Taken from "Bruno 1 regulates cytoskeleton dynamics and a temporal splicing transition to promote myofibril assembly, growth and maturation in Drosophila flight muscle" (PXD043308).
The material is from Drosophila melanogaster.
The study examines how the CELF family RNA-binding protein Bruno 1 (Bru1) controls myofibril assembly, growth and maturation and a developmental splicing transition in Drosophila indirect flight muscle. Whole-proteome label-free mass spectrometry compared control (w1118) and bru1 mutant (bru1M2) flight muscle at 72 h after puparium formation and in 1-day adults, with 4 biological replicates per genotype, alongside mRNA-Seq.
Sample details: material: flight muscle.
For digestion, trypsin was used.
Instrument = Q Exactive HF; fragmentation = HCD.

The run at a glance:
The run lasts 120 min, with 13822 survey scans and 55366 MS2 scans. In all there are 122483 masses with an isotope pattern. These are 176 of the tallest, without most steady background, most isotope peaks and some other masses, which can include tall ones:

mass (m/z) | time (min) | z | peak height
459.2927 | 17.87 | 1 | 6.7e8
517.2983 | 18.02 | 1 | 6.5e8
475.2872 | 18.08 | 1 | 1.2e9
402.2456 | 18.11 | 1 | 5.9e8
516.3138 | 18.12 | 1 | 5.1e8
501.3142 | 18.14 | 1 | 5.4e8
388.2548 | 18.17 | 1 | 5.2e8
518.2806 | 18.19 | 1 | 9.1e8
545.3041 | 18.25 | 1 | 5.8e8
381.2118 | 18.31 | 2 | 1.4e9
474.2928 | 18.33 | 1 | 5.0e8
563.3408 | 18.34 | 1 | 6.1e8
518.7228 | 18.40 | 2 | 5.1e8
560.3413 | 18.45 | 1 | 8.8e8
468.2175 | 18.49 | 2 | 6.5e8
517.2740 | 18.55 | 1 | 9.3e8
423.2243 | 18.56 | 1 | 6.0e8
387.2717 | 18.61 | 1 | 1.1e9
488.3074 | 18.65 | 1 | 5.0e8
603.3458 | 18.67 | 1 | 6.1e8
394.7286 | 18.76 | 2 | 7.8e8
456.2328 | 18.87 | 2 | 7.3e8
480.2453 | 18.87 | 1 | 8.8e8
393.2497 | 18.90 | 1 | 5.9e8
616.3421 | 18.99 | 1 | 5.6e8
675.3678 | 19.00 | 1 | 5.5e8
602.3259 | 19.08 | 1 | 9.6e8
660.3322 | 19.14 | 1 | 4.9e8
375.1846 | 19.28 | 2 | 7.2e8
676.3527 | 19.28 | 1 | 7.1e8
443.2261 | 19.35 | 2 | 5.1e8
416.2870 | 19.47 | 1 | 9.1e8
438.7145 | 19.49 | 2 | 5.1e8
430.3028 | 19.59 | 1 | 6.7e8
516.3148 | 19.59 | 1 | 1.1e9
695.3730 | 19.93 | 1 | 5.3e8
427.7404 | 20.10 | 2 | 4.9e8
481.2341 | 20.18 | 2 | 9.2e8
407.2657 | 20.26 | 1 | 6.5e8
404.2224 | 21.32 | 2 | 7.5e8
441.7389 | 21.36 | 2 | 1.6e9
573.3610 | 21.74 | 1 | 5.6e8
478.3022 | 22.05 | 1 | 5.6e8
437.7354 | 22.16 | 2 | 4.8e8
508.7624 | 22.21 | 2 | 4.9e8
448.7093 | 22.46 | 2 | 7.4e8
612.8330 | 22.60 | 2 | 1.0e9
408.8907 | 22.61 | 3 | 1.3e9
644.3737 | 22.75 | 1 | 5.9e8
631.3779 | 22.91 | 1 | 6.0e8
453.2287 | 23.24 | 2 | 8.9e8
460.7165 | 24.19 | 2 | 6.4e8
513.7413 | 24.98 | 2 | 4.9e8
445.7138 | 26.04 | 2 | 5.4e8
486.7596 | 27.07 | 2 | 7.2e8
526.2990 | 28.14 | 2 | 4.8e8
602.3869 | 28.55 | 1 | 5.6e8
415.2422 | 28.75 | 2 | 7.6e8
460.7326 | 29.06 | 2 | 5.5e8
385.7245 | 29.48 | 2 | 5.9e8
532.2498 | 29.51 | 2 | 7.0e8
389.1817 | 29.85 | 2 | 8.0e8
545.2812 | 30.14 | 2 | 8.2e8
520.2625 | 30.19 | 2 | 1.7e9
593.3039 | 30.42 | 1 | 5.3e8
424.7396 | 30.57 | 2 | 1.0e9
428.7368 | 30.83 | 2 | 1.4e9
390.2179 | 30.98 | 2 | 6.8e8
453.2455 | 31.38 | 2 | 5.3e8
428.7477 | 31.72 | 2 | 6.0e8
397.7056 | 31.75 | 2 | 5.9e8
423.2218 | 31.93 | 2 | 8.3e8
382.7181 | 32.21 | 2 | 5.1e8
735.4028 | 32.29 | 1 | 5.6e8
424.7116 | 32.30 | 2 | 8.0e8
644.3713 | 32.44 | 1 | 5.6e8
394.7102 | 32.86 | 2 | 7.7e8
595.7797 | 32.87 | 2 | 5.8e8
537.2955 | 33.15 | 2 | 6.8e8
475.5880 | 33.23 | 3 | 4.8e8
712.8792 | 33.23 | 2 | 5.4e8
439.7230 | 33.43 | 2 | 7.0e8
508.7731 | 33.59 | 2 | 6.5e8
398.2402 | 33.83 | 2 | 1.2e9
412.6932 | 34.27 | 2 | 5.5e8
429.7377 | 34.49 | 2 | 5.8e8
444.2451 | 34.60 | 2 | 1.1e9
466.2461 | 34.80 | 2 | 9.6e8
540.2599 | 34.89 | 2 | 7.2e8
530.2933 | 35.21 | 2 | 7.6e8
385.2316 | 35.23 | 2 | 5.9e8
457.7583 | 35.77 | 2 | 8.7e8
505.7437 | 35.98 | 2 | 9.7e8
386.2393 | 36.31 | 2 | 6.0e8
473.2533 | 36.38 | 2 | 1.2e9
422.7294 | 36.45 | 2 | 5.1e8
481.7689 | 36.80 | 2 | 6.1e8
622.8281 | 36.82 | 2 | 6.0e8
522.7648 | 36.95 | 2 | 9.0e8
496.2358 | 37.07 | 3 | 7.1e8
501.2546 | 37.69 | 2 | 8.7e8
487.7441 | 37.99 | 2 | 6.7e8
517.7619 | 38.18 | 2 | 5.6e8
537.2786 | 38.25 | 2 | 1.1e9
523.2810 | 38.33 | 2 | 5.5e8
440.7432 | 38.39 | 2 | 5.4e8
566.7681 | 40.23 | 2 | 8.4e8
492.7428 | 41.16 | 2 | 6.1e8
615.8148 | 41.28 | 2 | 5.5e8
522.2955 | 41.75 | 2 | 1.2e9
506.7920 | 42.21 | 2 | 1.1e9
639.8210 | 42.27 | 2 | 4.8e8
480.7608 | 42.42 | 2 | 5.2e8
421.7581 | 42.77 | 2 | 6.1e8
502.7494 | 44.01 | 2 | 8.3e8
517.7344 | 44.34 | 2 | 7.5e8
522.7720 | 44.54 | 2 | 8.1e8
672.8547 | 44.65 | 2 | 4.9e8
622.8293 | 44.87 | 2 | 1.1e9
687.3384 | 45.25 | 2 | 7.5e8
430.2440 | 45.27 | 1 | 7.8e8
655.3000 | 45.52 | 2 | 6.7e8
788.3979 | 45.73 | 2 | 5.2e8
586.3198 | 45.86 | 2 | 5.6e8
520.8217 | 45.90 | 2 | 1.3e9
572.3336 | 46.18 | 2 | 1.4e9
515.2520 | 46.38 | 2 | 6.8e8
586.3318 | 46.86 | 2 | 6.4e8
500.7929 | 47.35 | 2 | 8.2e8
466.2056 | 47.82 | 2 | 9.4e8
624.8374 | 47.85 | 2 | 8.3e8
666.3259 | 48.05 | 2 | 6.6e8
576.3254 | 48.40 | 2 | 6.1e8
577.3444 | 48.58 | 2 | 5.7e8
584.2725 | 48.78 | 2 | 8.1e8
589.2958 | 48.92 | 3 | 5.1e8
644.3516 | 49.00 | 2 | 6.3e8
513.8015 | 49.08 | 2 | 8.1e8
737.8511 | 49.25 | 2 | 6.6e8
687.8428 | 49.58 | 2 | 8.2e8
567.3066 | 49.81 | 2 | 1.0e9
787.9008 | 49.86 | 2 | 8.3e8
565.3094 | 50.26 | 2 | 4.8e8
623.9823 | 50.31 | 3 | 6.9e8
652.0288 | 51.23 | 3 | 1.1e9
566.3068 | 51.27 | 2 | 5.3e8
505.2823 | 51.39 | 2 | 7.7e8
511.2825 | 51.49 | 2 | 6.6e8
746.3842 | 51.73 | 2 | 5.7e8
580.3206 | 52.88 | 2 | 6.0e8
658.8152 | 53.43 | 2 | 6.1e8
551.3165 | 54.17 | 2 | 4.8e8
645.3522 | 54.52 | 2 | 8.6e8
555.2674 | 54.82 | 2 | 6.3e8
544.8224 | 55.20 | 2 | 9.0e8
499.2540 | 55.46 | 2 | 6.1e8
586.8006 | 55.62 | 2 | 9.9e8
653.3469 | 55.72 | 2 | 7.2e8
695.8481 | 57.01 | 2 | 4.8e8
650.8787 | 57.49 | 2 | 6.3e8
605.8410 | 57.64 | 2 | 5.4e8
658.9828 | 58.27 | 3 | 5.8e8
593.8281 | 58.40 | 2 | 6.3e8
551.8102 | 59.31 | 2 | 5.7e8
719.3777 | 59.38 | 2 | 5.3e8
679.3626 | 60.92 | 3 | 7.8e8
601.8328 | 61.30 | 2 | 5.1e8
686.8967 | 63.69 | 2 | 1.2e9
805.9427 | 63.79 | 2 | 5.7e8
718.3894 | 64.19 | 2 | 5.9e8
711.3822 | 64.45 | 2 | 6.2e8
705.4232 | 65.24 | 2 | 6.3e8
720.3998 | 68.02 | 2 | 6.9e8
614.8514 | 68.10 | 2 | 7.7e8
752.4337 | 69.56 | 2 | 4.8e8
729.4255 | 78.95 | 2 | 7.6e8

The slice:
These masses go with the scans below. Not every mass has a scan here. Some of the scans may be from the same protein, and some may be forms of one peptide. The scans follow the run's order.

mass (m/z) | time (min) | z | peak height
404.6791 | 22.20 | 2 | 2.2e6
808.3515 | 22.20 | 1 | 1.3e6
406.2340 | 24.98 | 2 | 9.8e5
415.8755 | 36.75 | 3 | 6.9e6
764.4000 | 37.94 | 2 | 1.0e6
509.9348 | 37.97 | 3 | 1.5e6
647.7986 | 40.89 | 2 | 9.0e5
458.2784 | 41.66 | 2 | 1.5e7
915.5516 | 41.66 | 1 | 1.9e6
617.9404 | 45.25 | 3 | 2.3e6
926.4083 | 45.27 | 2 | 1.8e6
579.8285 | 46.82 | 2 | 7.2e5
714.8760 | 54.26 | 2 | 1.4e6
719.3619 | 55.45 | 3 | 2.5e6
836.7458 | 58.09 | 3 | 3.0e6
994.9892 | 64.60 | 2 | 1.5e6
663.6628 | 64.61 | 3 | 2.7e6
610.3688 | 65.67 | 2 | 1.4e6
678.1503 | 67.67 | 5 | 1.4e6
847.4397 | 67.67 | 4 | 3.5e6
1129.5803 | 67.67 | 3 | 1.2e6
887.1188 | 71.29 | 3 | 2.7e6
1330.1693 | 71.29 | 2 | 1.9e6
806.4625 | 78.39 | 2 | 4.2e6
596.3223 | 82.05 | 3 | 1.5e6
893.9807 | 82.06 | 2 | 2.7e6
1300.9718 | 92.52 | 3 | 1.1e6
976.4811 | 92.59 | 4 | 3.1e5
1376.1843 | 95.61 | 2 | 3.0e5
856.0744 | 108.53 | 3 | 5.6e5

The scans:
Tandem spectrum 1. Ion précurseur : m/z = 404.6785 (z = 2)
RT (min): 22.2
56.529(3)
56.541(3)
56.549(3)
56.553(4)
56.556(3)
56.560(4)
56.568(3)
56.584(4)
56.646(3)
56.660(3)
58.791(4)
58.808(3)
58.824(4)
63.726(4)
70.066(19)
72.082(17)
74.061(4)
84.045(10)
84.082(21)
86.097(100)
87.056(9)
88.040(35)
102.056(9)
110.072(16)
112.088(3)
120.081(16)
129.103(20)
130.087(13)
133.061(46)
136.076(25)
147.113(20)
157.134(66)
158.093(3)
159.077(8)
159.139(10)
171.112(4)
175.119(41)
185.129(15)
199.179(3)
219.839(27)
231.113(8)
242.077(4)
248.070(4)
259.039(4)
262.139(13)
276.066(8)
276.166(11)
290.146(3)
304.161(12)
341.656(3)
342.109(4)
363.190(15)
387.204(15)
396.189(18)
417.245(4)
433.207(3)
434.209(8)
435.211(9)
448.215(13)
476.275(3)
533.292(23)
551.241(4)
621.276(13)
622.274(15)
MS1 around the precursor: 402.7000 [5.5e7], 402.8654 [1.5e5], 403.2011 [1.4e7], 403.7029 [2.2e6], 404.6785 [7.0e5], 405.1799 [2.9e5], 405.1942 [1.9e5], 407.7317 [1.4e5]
Ion assignments: 74.061 = Imm-T, 84.082 = Imm-K-NH3, 86.097 = Imm-L/I, 88.040 = a1, 129.103 = y1-H2O, 130.087 = y1-NH3, 147.113 = y1, 248.070 = a2, 262.139 = y2, 276.066 = b2, 363.190 = y3, 476.275 = y4, 533.292 = y5
Interpretation: DC[Carbamidomethyl]GLTDK (secure, 98%)

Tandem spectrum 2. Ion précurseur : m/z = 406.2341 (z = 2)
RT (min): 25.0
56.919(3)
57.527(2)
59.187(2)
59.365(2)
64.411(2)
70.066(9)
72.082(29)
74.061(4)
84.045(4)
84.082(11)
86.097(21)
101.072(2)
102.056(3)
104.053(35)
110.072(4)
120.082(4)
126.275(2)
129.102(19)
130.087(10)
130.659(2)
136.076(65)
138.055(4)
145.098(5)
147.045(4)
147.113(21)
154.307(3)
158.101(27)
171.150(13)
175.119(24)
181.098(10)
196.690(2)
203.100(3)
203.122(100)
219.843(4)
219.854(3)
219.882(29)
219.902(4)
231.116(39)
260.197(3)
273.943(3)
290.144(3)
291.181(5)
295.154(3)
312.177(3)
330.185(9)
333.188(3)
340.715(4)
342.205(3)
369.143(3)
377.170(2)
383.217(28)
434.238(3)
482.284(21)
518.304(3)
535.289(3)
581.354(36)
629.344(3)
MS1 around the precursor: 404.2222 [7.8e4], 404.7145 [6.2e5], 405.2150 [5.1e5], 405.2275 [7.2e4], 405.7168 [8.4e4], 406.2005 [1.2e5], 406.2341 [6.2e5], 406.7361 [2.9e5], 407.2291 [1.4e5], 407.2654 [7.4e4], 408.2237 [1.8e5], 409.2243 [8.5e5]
Ion assignments: 72.082 = Imm-V, 104.053 = Imm-M, 110.072 = Imm-H, 175.119 = y1, 203.122 = a2, 231.116 = b2, 291.181 = y5++, 295.154 = y2-NH3, 312.177 = y2, 330.185 = b3, 340.715 = y6++, 383.217 = y3, 482.284 = y4, 581.354 = y5
Interpretation: MVVVAHR (secure, 99%)

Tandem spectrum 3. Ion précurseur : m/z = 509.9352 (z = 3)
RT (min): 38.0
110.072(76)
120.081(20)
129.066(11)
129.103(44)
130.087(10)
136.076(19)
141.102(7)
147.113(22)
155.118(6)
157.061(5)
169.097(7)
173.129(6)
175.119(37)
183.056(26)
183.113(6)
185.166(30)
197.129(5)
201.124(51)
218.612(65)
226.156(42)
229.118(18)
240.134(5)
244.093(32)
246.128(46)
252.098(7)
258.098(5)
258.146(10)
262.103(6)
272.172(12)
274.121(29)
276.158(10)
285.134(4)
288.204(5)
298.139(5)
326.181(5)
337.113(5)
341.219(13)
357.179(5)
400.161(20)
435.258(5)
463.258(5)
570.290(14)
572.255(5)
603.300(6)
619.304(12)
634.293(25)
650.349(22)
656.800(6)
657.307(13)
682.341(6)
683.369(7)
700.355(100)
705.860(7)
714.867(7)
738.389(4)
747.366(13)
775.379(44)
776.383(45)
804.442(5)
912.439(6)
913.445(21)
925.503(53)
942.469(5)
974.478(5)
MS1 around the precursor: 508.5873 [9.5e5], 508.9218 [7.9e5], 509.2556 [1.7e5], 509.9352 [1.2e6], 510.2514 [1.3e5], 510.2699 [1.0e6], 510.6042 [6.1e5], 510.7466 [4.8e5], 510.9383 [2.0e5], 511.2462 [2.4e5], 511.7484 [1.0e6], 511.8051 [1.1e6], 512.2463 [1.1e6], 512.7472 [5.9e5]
Ion assignments: 129.103 = y1-H2O, 130.087 = y1-NH3, 147.113 = y1, 201.124 = a2, 229.118 = b2, 244.093 = internal-SSS-H2O, 258.146 = y2-H2O, 262.103 = internal-SSS, 276.158 = y2, 298.139 = b3-H2O, 463.258 = b9++, 603.300 = b6, 650.349 = y12++, 682.341 = b7-H2O, 700.355 = b7, 705.860 = y13-H2O++, 714.867 = y13++, 925.503 = b9
Interpretation: VESSSLPKPPTEEK (secure, 99%)

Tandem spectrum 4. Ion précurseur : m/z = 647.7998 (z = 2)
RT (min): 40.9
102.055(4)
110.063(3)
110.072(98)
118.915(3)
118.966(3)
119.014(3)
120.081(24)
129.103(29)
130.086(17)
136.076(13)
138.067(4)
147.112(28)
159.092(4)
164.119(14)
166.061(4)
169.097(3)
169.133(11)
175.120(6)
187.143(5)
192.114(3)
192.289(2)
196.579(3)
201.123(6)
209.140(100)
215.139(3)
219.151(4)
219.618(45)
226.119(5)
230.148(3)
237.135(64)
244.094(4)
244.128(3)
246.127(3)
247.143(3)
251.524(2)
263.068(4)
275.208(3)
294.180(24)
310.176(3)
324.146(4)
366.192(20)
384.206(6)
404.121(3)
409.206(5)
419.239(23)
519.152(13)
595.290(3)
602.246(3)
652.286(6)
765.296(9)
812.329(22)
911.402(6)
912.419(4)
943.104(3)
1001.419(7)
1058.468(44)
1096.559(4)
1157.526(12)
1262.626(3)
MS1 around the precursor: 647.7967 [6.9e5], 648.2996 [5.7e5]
Ion assignments: 102.055 = Imm-E, 110.072 = Imm-H, 120.081 = Imm-F, 129.103 = y1-H2O, 130.086 = y1-NH3, 147.112 = y1, 209.140 = a2, 219.151 = internal-VF-CO, 237.135 = b2, 244.094 = internal-GGE, 247.143 = internal-VF, 294.180 = y2, 366.192 = b3-H2O, 384.206 = b3, 404.121 = internal-C[Carbamidomethyl]GGE, 409.206 = y3, 652.286 = y6, 812.329 = y7, 911.402 = y8, 1001.419 = b9, 1058.468 = y9, 1157.526 = y10
Interpretation: HVFVC[Carbamidomethyl]GGEDFK (secure, 99%)

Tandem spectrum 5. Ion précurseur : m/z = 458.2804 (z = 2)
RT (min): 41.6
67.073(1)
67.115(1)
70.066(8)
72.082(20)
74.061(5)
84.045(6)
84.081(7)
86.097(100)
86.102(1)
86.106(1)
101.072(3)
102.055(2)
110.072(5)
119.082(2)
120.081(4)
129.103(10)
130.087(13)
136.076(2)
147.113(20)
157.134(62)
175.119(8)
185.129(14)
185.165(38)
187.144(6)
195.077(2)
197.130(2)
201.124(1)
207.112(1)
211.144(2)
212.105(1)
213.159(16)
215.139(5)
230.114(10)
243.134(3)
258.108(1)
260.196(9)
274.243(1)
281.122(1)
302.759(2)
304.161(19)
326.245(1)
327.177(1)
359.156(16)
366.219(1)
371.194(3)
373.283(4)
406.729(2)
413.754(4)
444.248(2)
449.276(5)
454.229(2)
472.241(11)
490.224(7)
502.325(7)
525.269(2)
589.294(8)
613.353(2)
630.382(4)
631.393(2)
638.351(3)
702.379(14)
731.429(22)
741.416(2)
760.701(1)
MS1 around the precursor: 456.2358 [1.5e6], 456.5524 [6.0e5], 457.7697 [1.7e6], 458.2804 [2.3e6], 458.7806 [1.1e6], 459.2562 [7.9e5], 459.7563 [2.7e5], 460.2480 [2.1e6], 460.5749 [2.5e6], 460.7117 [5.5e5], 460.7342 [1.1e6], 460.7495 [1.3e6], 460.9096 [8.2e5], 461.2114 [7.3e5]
Ion assignments: 74.061 = Imm-T, 84.045 = Imm-E-H2O, 84.081 = Imm-K-NH3, 86.097 = Imm-L/I, 101.072 = Imm-Q, 102.055 = Imm-E, 129.103 = y1-H2O, 130.087 = y1-NH3, 147.113 = y1, 157.134 = a2, 185.129 = b2, 187.144 = internal-LT-CO, 197.130 = internal-LT-H2O, 212.105 = internal-TQ-H2O, 215.139 = internal-LT, 230.114 = internal-TQ, 243.134 = internal-EI, 258.108 = internal-QE, 260.196 = y2, 359.156 = internal-TQE, 366.219 = y6++, 371.194 = internal-QEI, 373.283 = y3, 413.754 = y7-H2O++, 449.276 = precursor-H2O++, 472.241 = internal-LTQE, 502.325 = y4, 525.269 = b5-H2O, 613.353 = y5-NH3, 630.382 = y5, 638.351 = b6-H2O, 731.429 = y6
Interpretation: ALTQEIIK (secure, 99%)

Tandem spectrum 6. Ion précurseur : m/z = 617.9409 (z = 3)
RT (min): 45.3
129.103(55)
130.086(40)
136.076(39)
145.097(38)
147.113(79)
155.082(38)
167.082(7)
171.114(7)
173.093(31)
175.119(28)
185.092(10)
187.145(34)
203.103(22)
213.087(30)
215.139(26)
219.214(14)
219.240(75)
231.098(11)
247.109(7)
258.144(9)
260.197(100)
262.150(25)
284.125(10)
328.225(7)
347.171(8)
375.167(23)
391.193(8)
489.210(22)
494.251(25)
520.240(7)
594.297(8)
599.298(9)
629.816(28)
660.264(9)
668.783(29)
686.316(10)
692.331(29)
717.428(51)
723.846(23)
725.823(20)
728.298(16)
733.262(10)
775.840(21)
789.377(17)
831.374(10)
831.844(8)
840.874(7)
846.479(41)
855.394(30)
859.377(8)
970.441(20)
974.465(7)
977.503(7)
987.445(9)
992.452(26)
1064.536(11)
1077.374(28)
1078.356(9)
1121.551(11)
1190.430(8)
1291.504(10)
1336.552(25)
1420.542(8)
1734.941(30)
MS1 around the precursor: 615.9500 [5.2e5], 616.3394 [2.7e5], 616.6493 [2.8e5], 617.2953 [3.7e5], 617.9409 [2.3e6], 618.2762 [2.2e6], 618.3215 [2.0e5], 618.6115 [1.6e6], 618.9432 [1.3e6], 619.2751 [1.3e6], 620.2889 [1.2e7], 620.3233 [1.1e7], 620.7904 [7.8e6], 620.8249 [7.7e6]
Ion assignments: 129.103 = y1-H2O, 130.086 = y1-NH3, 136.076 = Imm-Y, 145.097 = a2, 147.113 = y1, 155.082 = b2-H2O, 173.093 = b2, 187.145 = internal-TL-CO, 203.103 = internal-TE-CO, 213.087 = internal-TE-H2O, 215.139 = internal-TL, 231.098 = internal-TE, 260.197 = y2, 284.125 = b3-H2O, 660.264 = y11-NH3++, 668.783 = y11++, 692.331 = y6, 775.840 = y13++, 855.394 = y7, 992.452 = y8, 1336.552 = y11
Interpretation: ATETLNDDHYGMEDIK (secure, 99%)

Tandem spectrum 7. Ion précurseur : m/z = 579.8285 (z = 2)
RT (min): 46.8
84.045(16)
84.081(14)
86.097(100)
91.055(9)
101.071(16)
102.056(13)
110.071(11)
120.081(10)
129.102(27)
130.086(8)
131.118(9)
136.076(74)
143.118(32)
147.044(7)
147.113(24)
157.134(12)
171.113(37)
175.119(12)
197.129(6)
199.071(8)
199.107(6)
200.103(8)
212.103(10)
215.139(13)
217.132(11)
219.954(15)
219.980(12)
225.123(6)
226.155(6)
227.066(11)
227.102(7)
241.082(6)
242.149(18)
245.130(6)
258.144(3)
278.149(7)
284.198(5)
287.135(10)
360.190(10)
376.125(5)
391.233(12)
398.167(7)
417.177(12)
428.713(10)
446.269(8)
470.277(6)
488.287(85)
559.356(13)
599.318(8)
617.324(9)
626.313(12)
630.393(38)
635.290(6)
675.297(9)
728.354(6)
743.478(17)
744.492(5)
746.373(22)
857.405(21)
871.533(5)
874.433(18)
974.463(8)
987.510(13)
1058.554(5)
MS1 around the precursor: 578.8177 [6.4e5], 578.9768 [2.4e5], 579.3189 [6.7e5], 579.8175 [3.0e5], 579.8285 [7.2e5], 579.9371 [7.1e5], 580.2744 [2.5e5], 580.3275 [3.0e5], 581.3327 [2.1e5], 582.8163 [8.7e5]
Ion assignments: 84.045 = Imm-E-H2O, 86.097 = Imm-L/I, 101.071 = Imm-Q, 102.056 = a1, 175.119 = y1, 199.071 = b2-H2O, 287.135 = internal-SAQ, 398.167 = b4-H2O, 446.269 = y4, 559.356 = y5, 630.393 = y6, 743.478 = y7, 871.533 = y8
Interpretation: ESAQIALTVAR (secure, 99%)
Apparently also in the isolation window: VALQEEPPFK (2+), giving 147.113 = y1, 171.113 = b2, 284.198 = b3, 391.233 = y3, 488.287 = y4, 746.373 = y6, 874.433 = y7, 987.510 = y8, 1058.554 = y9

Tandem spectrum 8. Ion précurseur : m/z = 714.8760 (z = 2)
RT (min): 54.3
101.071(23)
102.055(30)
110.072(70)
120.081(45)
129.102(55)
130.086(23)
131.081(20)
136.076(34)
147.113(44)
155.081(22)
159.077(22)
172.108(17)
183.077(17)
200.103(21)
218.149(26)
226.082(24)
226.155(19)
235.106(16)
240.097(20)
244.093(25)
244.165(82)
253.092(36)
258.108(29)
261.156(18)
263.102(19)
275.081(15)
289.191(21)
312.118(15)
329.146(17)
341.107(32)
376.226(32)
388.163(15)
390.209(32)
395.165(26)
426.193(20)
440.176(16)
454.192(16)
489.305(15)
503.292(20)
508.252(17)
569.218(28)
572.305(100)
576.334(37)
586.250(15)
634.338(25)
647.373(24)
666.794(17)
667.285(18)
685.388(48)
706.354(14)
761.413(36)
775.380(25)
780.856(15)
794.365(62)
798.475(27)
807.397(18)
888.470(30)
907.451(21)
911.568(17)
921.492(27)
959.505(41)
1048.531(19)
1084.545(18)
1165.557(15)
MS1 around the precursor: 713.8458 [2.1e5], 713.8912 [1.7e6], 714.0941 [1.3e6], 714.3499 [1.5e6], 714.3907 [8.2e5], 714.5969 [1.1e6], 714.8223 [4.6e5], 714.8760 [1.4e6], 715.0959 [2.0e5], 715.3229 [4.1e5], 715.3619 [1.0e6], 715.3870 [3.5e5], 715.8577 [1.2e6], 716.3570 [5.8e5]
Ion assignments: 129.102 = y1-H2O, 130.086 = y1-NH3, 147.113 = y1, 261.156 = y2, 572.305 = y5, 634.338 = y11-NH3++, 685.388 = y6, 798.475 = y7
Interpretation: SGVNC[Carbamidomethyl]LILPVDNK (probable, 90%)
Apparently also in the isolation window: QAEQELADAHEQLNEVSAQNASISAAK (4+), giving 200.103 = b2, 218.149 = y2, 329.146 = b3, 489.305 = y5, 576.334 = y6, 586.250 = b5, 647.373 = y7, 761.413 = y8

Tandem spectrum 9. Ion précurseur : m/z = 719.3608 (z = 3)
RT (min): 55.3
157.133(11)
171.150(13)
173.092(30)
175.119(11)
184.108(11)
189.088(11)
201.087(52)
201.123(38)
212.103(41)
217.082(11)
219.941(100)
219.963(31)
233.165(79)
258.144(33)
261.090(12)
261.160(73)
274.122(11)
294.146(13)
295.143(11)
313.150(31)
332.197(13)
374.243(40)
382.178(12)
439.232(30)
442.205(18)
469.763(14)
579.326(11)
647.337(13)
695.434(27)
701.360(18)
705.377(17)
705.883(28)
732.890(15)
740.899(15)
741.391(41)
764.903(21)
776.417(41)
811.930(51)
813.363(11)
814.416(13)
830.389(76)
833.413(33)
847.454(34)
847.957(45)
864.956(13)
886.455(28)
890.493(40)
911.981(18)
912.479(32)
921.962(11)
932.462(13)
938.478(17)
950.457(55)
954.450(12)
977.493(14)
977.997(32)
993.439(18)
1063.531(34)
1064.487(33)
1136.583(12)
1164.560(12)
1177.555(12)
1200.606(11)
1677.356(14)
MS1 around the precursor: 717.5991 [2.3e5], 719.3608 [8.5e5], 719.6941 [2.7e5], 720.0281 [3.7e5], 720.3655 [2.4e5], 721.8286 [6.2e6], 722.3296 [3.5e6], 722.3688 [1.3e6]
Ion assignments: 189.088 = a2, 217.082 = b2, 294.146 = y2, 647.337 = y19+++, 732.890 = y15-CH4SO++, 764.903 = y15++, 814.416 = y16++, 864.956 = y17++, 886.455 = y9-CH4SO, 921.962 = y18++, 932.462 = y9-H2O, 950.457 = y9, 1063.531 = y10, 1200.606 = y11
Interpretation: TDPNTVAGSLHITGNLGDVM[Oxidation]K (probable, 90%)

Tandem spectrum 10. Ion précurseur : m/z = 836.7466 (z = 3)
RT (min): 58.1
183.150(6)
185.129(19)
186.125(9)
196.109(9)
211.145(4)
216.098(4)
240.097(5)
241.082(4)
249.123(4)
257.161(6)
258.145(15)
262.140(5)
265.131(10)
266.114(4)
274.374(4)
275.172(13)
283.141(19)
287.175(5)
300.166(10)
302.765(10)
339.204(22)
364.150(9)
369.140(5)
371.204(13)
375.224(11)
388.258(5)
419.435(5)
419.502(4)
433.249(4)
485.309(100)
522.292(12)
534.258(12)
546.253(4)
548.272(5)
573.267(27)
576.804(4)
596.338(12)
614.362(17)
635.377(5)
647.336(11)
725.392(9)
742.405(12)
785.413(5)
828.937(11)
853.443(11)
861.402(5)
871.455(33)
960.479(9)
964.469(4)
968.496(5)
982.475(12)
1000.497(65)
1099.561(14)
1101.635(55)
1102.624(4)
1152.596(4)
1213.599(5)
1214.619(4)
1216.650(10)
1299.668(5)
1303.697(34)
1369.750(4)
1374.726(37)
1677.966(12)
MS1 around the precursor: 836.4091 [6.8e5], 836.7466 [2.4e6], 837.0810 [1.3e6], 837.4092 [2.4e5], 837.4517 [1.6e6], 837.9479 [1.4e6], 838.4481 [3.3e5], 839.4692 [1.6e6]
Ion assignments: 183.150 = internal-PL-CO, 185.129 = b2, 211.145 = internal-PL, 216.098 = internal-TN, 249.123 = internal-FT, 257.161 = y2-H2O, 258.145 = y2-NH3, 275.172 = y2, 339.204 = internal-PLQ, 364.150 = internal-FTD, 388.258 = y3, 433.249 = b4, 485.309 = y4, 548.272 = b5, 596.338 = y5-H2O, 614.362 = y5, 647.336 = b6, 725.392 = y6-NH3, 742.405 = y6, 853.443 = y7-H2O, 871.455 = y7, 960.479 = b9-H2O, 982.475 = y8-H2O, 1000.497 = y8, 1099.561 = y9, 1213.599 = y10
Interpretation: IAFTDVTETTTNNVEEQEPLQK at M+1 (secure, 98%)

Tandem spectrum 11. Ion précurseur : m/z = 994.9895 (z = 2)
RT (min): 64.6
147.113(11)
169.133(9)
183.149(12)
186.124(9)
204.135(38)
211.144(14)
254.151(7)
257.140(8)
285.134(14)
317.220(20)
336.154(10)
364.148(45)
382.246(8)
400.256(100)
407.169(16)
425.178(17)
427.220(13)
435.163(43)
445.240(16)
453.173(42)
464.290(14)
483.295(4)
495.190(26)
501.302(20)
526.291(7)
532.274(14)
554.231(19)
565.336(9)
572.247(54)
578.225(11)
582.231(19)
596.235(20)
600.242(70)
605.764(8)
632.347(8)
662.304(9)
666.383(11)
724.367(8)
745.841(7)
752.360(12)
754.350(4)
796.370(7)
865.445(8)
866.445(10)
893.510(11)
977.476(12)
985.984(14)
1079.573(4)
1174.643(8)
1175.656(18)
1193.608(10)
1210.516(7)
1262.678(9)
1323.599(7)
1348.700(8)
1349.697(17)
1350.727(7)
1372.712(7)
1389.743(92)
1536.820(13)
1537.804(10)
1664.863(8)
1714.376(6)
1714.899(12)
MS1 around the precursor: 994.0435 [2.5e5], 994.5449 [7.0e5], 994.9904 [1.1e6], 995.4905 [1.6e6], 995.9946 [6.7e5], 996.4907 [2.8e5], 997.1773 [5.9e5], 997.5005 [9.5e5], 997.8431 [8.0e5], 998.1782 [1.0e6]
Ion assignments: 147.113 = y1, 186.124 = y2-H2O, 204.135 = y2, 257.140 = internal-HF-CO, 285.134 = internal-HF, 317.220 = y3, 425.178 = a4, 435.163 = b4-H2O, 453.173 = b4, 464.290 = y4, 565.336 = y5, 572.247 = a5, 582.231 = b5-H2O, 600.242 = b5, 605.764 = b11++, 662.304 = b12++, 666.383 = y6, 754.350 = b14-H2O++, 796.370 = b7, 893.510 = y8, 985.984 = precursor-H2O++, 1079.573 = y10, 1193.608 = y11, 1210.516 = b11, 1323.599 = b12, 1372.712 = y13-NH3, 1389.743 = y13, 1536.820 = y14
Interpretation: EGEHFPVNADNLTTFLGK (secure, 99%)
Apparently also in the isolation window: LPLTDVSSPVILGYSPNSK (2+), giving 211.144 = b2, 445.240 = y4, 532.274 = y5, 752.360 = y7, 865.445 = y8, 1174.643 = y11

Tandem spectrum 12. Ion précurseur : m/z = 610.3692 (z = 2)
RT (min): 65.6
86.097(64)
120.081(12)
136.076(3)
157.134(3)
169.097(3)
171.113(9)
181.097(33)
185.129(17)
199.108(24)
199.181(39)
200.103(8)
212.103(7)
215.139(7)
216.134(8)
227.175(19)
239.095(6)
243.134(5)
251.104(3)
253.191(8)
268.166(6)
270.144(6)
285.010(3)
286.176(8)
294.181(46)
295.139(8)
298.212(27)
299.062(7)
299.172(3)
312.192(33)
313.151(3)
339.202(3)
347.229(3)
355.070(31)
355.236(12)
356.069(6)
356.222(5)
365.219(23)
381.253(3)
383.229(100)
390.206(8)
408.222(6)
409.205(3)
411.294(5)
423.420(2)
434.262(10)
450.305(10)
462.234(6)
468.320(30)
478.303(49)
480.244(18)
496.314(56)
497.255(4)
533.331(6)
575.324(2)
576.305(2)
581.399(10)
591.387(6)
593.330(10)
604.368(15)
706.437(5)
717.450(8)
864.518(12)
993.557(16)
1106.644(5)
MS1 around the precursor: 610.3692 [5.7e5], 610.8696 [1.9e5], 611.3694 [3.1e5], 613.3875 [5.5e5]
Ion assignments: 86.097 = Imm-L/I, 120.081 = Imm-F, 199.181 = a2, 227.175 = b2, 347.229 = y3, 356.222 = b3, 390.206 = internal-LEF, 434.262 = y4, 533.331 = y5, 604.368 = y6, 717.450 = y7, 864.518 = y8, 993.557 = y9, 1106.644 = y10
Interpretation: ILEFIAVSSLK (secure, 99%)

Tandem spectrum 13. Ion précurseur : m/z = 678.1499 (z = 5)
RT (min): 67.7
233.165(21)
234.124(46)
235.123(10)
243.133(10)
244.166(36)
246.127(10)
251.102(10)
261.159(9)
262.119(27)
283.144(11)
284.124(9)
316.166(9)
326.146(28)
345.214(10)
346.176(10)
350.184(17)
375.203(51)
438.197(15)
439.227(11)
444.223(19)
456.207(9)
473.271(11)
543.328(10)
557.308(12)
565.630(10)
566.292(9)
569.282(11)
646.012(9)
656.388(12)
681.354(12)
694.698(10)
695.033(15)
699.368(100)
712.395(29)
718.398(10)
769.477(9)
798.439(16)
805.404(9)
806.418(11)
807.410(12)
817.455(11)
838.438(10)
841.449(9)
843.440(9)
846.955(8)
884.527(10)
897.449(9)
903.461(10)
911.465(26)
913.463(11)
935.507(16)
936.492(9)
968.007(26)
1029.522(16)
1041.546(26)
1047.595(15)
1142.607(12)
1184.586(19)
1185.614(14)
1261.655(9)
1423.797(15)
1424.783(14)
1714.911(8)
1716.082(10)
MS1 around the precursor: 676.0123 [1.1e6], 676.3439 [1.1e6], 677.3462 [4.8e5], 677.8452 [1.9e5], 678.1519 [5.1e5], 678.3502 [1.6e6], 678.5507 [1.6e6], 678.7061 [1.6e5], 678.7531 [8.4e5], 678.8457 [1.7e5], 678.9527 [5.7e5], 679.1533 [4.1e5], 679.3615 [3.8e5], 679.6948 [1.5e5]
Ion assignments: 233.165 = internal-FL-CO, 234.124 = a2, 243.133 = internal-LE, 244.166 = y2, 251.102 = internal-YS, 261.159 = internal-FL, 262.119 = b2, 284.124 = internal-PEG, 326.146 = internal-PNN, 345.214 = y3, 350.184 = y7++, 375.203 = b3, 456.207 = internal-PEGAT, 473.271 = y5, 681.354 = y7-H2O, 694.698 = y18+++, 695.033 = y18+++ 13C, 699.368 = y7, 718.398 = y13++, 798.439 = y8, 838.438 = y15-NH3++, 846.955 = y15++, 911.465 = y16++, 935.507 = y9, 968.007 = y17++, 1041.546 = y18++
Interpretation: NFLYSLEPNNLFLEQEHIHLHVPEGATPK (secure, 99%)

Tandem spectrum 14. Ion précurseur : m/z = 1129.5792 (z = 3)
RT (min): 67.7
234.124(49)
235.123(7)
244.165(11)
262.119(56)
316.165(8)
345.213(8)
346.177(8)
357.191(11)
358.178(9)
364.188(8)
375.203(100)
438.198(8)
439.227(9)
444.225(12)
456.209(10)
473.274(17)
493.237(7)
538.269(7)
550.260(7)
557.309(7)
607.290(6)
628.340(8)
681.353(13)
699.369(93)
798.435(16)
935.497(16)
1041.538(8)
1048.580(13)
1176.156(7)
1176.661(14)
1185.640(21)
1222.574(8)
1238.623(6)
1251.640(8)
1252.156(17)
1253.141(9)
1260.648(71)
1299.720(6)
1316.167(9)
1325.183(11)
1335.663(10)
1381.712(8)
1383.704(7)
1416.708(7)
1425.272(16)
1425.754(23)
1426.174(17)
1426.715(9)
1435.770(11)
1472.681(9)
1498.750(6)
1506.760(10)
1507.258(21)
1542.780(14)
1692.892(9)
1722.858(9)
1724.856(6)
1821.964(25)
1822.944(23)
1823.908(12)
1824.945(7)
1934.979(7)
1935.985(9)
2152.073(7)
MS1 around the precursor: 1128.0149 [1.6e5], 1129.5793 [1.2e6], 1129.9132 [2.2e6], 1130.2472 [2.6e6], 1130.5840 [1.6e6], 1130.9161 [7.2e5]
Same neutral mass as scan 13, at another charge and at about the same time. Recurring here: that scan's b3, y2, y3, y5, y7, y8, y9 and y18++.
Ion assignments: 234.124 = a2, 244.165 = y2, 262.119 = b2, 345.213 = y3, 346.177 = internal-LYS-H2O, 357.191 = b3-H2O, 358.178 = b3-NH3, 364.188 = internal-LYS, 375.203 = b3, 439.227 = internal-PNNL, 456.209 = internal-PEGAT, 473.274 = y5, 538.269 = b4, 607.290 = b5-H2O, 681.353 = y7-H2O, 699.369 = y7, 798.435 = y8, 935.497 = y9, 1041.538 = y18++, 1048.580 = y10, 1185.640 = y11, 1251.640 = y22-H2O++, 1252.156 = y22-NH3++, 1260.648 = y22++, 1316.167 = y23-H2O++, 1325.183 = y23++, 1335.663 = b22-H2O++, 1381.712 = y24++, 1416.708 = y25-NH3++, 1435.770 = y13, 1506.760 = y26++, 1507.258 = y26++ 13C, 1692.892 = y15, 1934.979 = y17, 1935.985 = y17 13C
Interpretation: NFLYSLEPNNLFLEQEHIHLHVPEGATPK (secure, 99%)

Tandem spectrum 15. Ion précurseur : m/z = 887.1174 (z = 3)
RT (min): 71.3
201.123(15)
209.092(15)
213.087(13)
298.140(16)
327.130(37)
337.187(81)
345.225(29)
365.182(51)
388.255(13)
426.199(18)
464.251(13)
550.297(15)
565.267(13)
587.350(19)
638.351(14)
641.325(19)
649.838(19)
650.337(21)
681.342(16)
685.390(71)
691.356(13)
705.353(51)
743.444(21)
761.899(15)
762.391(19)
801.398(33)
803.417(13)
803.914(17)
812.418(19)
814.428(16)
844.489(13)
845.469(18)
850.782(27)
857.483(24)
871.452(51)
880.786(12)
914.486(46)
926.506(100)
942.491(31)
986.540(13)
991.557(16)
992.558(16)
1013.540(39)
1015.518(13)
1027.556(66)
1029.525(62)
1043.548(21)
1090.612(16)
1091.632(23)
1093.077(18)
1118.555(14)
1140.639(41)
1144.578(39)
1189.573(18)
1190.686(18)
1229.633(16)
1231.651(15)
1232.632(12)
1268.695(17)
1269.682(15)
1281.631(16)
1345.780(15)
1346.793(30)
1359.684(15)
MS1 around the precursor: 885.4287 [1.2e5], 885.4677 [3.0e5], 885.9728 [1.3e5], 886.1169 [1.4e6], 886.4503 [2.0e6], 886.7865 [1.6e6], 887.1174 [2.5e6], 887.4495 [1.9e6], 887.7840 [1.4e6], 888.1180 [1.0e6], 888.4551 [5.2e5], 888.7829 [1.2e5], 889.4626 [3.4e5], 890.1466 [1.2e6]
Ion assignments: 298.140 = internal-EPA, 327.130 = internal-DNP, 388.255 = y3, 426.199 = internal-VDNP, 638.351 = b6, 685.390 = y6, 814.428 = y7, 871.452 = y8, 914.486 = b8, 942.491 = y9, 1029.525 = y10, 1189.573 = b10, 1229.633 = y12, 1359.684 = b12
Interpretation: VVDNPIYLC[Carbamidomethyl]DLGASLSAGEPAELQK (probable, 90%)

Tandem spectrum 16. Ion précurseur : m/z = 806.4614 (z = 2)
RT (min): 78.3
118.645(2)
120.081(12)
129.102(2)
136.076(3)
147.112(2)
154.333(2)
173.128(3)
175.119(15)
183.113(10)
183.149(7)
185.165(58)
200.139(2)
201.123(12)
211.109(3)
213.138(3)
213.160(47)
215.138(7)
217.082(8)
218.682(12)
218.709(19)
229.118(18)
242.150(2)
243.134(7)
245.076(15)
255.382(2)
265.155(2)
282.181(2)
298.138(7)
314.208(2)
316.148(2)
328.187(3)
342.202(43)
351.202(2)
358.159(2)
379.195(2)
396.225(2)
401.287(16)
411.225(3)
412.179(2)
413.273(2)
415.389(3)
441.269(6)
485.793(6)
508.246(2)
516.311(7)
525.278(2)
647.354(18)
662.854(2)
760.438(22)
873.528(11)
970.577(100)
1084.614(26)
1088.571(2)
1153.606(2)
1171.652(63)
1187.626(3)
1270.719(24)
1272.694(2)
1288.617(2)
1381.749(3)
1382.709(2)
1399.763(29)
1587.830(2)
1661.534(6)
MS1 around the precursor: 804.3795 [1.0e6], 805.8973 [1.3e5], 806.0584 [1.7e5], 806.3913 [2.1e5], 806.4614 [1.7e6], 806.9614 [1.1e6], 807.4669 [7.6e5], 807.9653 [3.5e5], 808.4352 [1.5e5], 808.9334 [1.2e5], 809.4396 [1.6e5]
Ion assignments: 175.119 = y1, 185.165 = a2, 201.123 = internal-VE-CO, 211.109 = internal-VE-H2O, 213.160 = b2, 229.118 = internal-VE, 298.138 = internal-EVS-H2O, 314.208 = a3, 316.148 = internal-EVS, 328.187 = internal-VEV, 342.202 = b3, 401.287 = y3, 413.273 = a4, 441.269 = b4, 485.793 = y8++, 516.311 = y4, 647.354 = y5, 760.438 = y6, 873.528 = y7, 970.577 = y8, 1084.614 = y9, 1171.652 = y10, 1270.719 = y11, 1381.749 = y12-H2O, 1399.763 = y12
Interpretation: IVEVSNPIIMDLLR (secure, 99%)

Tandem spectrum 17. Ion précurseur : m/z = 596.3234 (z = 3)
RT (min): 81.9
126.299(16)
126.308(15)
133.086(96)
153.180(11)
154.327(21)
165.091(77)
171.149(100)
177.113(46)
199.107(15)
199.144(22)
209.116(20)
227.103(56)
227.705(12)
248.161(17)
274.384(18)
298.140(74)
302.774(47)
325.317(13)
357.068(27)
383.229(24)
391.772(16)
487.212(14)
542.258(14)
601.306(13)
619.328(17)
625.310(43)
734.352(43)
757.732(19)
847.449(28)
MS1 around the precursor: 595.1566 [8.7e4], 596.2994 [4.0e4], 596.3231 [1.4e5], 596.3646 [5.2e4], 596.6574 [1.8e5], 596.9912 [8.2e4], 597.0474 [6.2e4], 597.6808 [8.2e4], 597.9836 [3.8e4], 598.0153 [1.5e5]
Ion assignments: 171.149 = a2, 199.144 = b2, 248.161 = y2, 298.140 = internal-PEA, 619.328 = y5, 734.352 = y6, 847.449 = y7
Interpretation: VVPEAIMTVIDEELTK (probable, 90%)

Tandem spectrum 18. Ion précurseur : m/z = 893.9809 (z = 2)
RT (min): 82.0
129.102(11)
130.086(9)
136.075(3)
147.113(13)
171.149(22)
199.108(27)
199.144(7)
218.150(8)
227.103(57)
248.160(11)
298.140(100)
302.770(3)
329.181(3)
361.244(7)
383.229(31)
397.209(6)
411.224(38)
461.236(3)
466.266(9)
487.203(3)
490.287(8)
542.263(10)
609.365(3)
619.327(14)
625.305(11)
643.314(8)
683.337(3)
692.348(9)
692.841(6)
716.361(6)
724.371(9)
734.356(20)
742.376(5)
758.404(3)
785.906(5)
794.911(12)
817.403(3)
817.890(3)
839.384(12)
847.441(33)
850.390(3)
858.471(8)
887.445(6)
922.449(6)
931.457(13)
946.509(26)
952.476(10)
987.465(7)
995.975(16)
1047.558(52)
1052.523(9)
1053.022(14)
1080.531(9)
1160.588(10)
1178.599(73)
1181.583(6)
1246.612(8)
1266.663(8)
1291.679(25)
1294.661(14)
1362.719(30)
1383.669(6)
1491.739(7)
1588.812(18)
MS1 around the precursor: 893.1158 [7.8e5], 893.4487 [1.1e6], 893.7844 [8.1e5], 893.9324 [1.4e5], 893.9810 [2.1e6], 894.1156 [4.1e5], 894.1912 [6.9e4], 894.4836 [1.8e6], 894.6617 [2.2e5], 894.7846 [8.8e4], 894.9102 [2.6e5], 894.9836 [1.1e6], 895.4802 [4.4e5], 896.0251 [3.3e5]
The same neutral mass as scan 17, in a different charge state and at about the same time. Recurring here: scan 17's b2, y2, y5, y6 and y7.
Ion assignments: 129.102 = y1-H2O, 130.086 = y1-NH3, 147.113 = y1, 171.149 = a2, 199.108 = internal-PE-CO, 199.144 = b2, 227.103 = internal-PE, 248.160 = y2, 298.140 = internal-PEA, 361.244 = y3, 397.209 = internal-VPEA, 411.224 = internal-PEAI, 487.203 = internal-IDEE, 490.287 = y4, 542.263 = internal-PEAIM, 609.365 = b6, 619.327 = y5, 643.314 = internal-PEAIMT, 734.356 = y6, 785.906 = y14-H2O++, 794.911 = y14++, 847.441 = y7, 946.509 = y8, 1047.558 = y9, 1160.588 = y10-H2O, 1178.599 = y10, 1291.679 = y11, 1362.719 = y12, 1588.812 = y14
Interpretation: VVPEAIMTVIDEELTK (secure, 99%)

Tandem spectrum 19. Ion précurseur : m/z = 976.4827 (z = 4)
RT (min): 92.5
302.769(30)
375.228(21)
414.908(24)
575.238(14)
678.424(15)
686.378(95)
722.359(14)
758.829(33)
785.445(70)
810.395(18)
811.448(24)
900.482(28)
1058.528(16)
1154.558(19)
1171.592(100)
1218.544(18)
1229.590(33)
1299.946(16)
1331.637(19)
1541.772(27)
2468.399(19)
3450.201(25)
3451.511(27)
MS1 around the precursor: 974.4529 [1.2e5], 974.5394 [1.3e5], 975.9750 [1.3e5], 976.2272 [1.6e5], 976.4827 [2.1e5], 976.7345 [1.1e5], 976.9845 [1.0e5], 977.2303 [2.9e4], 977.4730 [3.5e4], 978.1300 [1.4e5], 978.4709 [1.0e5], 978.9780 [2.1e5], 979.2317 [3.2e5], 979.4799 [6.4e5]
Ion assignments: 375.228 = y3, 686.378 = y6, 785.445 = y7, 900.482 = y8, 1058.528 = y18++, 1171.592 = y20++, 1218.544 = b12, 1331.637 = b13, 1541.772 = y13
Interpretation: GYQGDPSSALLELLDPEQNANFLDHYLDVPVDLSR at M+2 (favoured, 80%) or anything else (outside chance, 20%)

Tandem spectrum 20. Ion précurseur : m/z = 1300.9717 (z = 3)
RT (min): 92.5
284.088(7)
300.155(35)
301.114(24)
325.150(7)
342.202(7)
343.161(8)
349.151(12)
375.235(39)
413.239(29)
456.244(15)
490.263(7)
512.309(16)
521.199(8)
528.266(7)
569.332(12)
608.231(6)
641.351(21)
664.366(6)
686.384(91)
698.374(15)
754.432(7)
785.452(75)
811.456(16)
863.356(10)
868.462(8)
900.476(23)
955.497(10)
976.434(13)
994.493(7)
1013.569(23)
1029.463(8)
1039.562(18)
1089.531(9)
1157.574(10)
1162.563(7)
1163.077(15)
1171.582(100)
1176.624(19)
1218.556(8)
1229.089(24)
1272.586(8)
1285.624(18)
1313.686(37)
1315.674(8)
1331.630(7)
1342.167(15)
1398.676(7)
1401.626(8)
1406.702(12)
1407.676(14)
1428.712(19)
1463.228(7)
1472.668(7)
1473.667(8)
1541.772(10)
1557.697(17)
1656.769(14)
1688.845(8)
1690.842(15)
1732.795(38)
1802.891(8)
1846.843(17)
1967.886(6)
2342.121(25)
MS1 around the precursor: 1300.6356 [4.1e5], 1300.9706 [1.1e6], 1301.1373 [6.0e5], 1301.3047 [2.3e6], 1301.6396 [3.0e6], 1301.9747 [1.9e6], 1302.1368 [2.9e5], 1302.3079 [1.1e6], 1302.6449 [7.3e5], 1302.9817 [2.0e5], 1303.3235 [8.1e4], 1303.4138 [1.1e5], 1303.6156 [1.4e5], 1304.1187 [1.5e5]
Ion assignments: 301.114 = internal-QGD, 342.202 = internal-LLD, 343.161 = internal-PSSA, 349.151 = b3, 375.235 = y3, 456.244 = internal-PSSAL, 490.263 = y4, 521.199 = b5, 569.332 = internal-PSSALL, 686.384 = y6, 785.452 = y7, 863.356 = b9, 900.476 = y8, 976.434 = b10, 994.493 = y17++, 1013.569 = y9, 1089.531 = b11, 1162.563 = y20-H2O++, 1163.077 = y20-NH3++, 1171.582 = y20++, 1176.624 = y10, 1218.556 = b12, 1229.089 = y21++, 1285.624 = y22++, 1313.686 = y11, 1331.630 = b13, 1342.167 = y23++, 1406.702 = y24++, 1428.712 = y12, 1463.228 = y25++, 1541.772 = y13, 1656.769 = b30++, 1688.845 = y14, 1690.842 = y30++, 1802.891 = y15, 2342.121 = y20
Interpretation: GYQGDPSSALLELLDPEQNANFLDHYLDVPVDLSR (secure, 99%)
Apparently also in the isolation window: DALLVEINPYAEDAMSGFFALDAK (2+), giving 300.155 = b3, 413.239 = b4, 512.309 = b5, 641.351 = b6, 664.366 = y6, 754.432 = b7, 1272.586 = y12, 1401.626 = y13, 1472.668 = y14, 1732.795 = y16

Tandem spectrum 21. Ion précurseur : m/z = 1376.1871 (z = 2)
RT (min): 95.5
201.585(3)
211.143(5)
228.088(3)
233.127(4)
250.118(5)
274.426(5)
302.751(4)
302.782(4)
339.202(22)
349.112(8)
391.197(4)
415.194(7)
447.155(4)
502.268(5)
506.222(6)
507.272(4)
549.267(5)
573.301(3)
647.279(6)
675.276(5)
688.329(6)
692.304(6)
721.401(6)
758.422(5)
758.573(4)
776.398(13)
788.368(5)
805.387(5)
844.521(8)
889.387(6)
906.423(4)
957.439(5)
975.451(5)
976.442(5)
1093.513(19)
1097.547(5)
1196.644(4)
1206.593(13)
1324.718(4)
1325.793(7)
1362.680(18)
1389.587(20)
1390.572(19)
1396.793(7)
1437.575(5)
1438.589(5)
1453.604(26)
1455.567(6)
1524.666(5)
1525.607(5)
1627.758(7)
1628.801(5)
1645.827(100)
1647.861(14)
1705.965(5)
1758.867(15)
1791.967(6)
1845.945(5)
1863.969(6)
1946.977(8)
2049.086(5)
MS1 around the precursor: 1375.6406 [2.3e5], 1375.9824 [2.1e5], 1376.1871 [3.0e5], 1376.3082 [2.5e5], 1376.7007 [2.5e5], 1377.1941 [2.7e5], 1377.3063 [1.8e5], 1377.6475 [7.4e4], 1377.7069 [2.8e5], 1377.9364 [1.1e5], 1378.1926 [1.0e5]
Ion assignments: 211.143 = internal-LP, 250.118 = a2, 391.197 = b3, 415.194 = internal-LDW, 506.222 = b4, 549.267 = y4, 675.276 = b5-NH3, 692.304 = b5, 776.398 = y6, 788.368 = b6-NH3, 805.387 = b6, 889.387 = b7-NH3, 906.423 = b7, 975.451 = b8-H2O, 976.442 = b8-NH3, 1093.513 = y9, 1206.593 = y10, 1362.680 = y12, 1628.801 = y14-NH3, 1645.827 = y14, 1758.867 = y15, 1845.945 = y16, 1946.977 = y17
Interpretation: NYLDWLTSLPWGVISTENLC[Carbamidomethyl]LEK (secure, 99%)

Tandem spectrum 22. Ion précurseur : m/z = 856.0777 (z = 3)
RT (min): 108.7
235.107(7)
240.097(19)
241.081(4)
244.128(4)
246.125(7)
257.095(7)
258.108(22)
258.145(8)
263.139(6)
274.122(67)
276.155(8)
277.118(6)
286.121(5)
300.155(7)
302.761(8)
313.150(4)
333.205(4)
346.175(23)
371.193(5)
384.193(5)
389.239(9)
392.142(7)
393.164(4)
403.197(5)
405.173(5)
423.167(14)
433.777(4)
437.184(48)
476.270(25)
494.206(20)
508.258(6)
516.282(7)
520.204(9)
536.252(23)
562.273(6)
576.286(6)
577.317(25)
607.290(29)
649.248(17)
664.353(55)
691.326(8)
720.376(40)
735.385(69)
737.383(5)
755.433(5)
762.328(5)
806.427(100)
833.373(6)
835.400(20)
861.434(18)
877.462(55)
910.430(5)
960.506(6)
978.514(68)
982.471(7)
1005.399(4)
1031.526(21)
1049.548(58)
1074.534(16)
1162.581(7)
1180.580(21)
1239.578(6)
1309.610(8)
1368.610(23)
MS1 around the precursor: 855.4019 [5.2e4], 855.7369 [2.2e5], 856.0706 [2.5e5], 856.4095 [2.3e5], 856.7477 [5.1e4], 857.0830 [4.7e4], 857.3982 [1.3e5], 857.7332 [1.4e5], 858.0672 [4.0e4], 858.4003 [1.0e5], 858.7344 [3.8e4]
Ion assignments: -
Interpretation: no confident match

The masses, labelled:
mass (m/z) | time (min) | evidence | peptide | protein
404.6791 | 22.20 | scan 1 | DC[Carbamidomethyl]GLTDK | Lon
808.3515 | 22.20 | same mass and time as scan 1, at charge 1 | DC[Carbamidomethyl]GLTDK | Lon
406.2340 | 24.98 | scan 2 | MVVVAHR | Lon
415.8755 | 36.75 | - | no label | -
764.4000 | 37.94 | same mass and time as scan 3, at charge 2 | VESSSLPKPPTEEK | Lon
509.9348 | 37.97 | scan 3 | VESSSLPKPPTEEK | Lon
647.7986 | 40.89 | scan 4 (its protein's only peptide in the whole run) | HVFVC[Carbamidomethyl]GGEDFK | wmd (rests on one peptide)
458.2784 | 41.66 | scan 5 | ALTQEIIK | Lon
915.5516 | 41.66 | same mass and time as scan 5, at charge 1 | ALTQEIIK | Lon
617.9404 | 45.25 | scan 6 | ATETLNDDHYGMEDIK | Lon
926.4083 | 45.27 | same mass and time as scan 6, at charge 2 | ATETLNDDHYGMEDIK | Lon
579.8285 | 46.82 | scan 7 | ESAQIALTVAR | Lon
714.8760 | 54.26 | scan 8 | SGVNC[Carbamidomethyl]LILPVDNK | Lon
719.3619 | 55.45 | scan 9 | TDPNTVAGSLHITGNLGDVM[Oxidation]K | Lon
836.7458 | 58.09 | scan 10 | IAFTDVTETTTNNVEEQEPLQK at M+1 | Lon
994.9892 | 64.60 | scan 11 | EGEHFPVNADNLTTFLGK | Lon
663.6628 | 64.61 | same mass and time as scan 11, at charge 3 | EGEHFPVNADNLTTFLGK | Lon
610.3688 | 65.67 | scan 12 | ILEFIAVSSLK | Lon
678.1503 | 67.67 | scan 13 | NFLYSLEPNNLFLEQEHIHLHVPEGATPK | Lon
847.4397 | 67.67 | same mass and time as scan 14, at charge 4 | NFLYSLEPNNLFLEQEHIHLHVPEGATPK | Lon
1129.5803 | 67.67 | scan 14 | NFLYSLEPNNLFLEQEHIHLHVPEGATPK | Lon
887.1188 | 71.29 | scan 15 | VVDNPIYLC[Carbamidomethyl]DLGASLSAGEPAELQK | Lon
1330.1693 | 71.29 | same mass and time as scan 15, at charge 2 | VVDNPIYLC[Carbamidomethyl]DLGASLSAGEPAELQK | Lon
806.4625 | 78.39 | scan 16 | IVEVSNPIIMDLLR | Lon
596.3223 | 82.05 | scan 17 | VVPEAIMTVIDEELTK | Lon
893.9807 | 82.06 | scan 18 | VVPEAIMTVIDEELTK | Lon
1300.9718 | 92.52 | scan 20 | GYQGDPSSALLELLDPEQNANFLDHYLDVPVDLSR | Lon
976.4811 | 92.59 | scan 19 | GYQGDPSSALLELLDPEQNANFLDHYLDVPVDLSR at M+2 (uncertain) | Lon, if the peptide is right
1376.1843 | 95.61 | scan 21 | NYLDWLTSLPWGVISTENLC[Carbamidomethyl]LEK | Lon
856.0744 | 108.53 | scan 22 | no label | -

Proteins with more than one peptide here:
- Scans 1, 2, 3, 5, 6, 7, 8, 9, 10, 11, 12, 13, 14, 15, 16, 17, 18, 20 and 21: 17 peptides of Lon protease homolog, mitochondrial (Lon, Q7KUT2). These scans cover residues 111-124, 175-181, 276-289, 332-339, 365-389, 470-485, 501-539, 542-552, 639-673, 722-728, 772-789, 834-894, 948-960 and 988-1009 of its 1024 residues. Scan 19 may belong here too.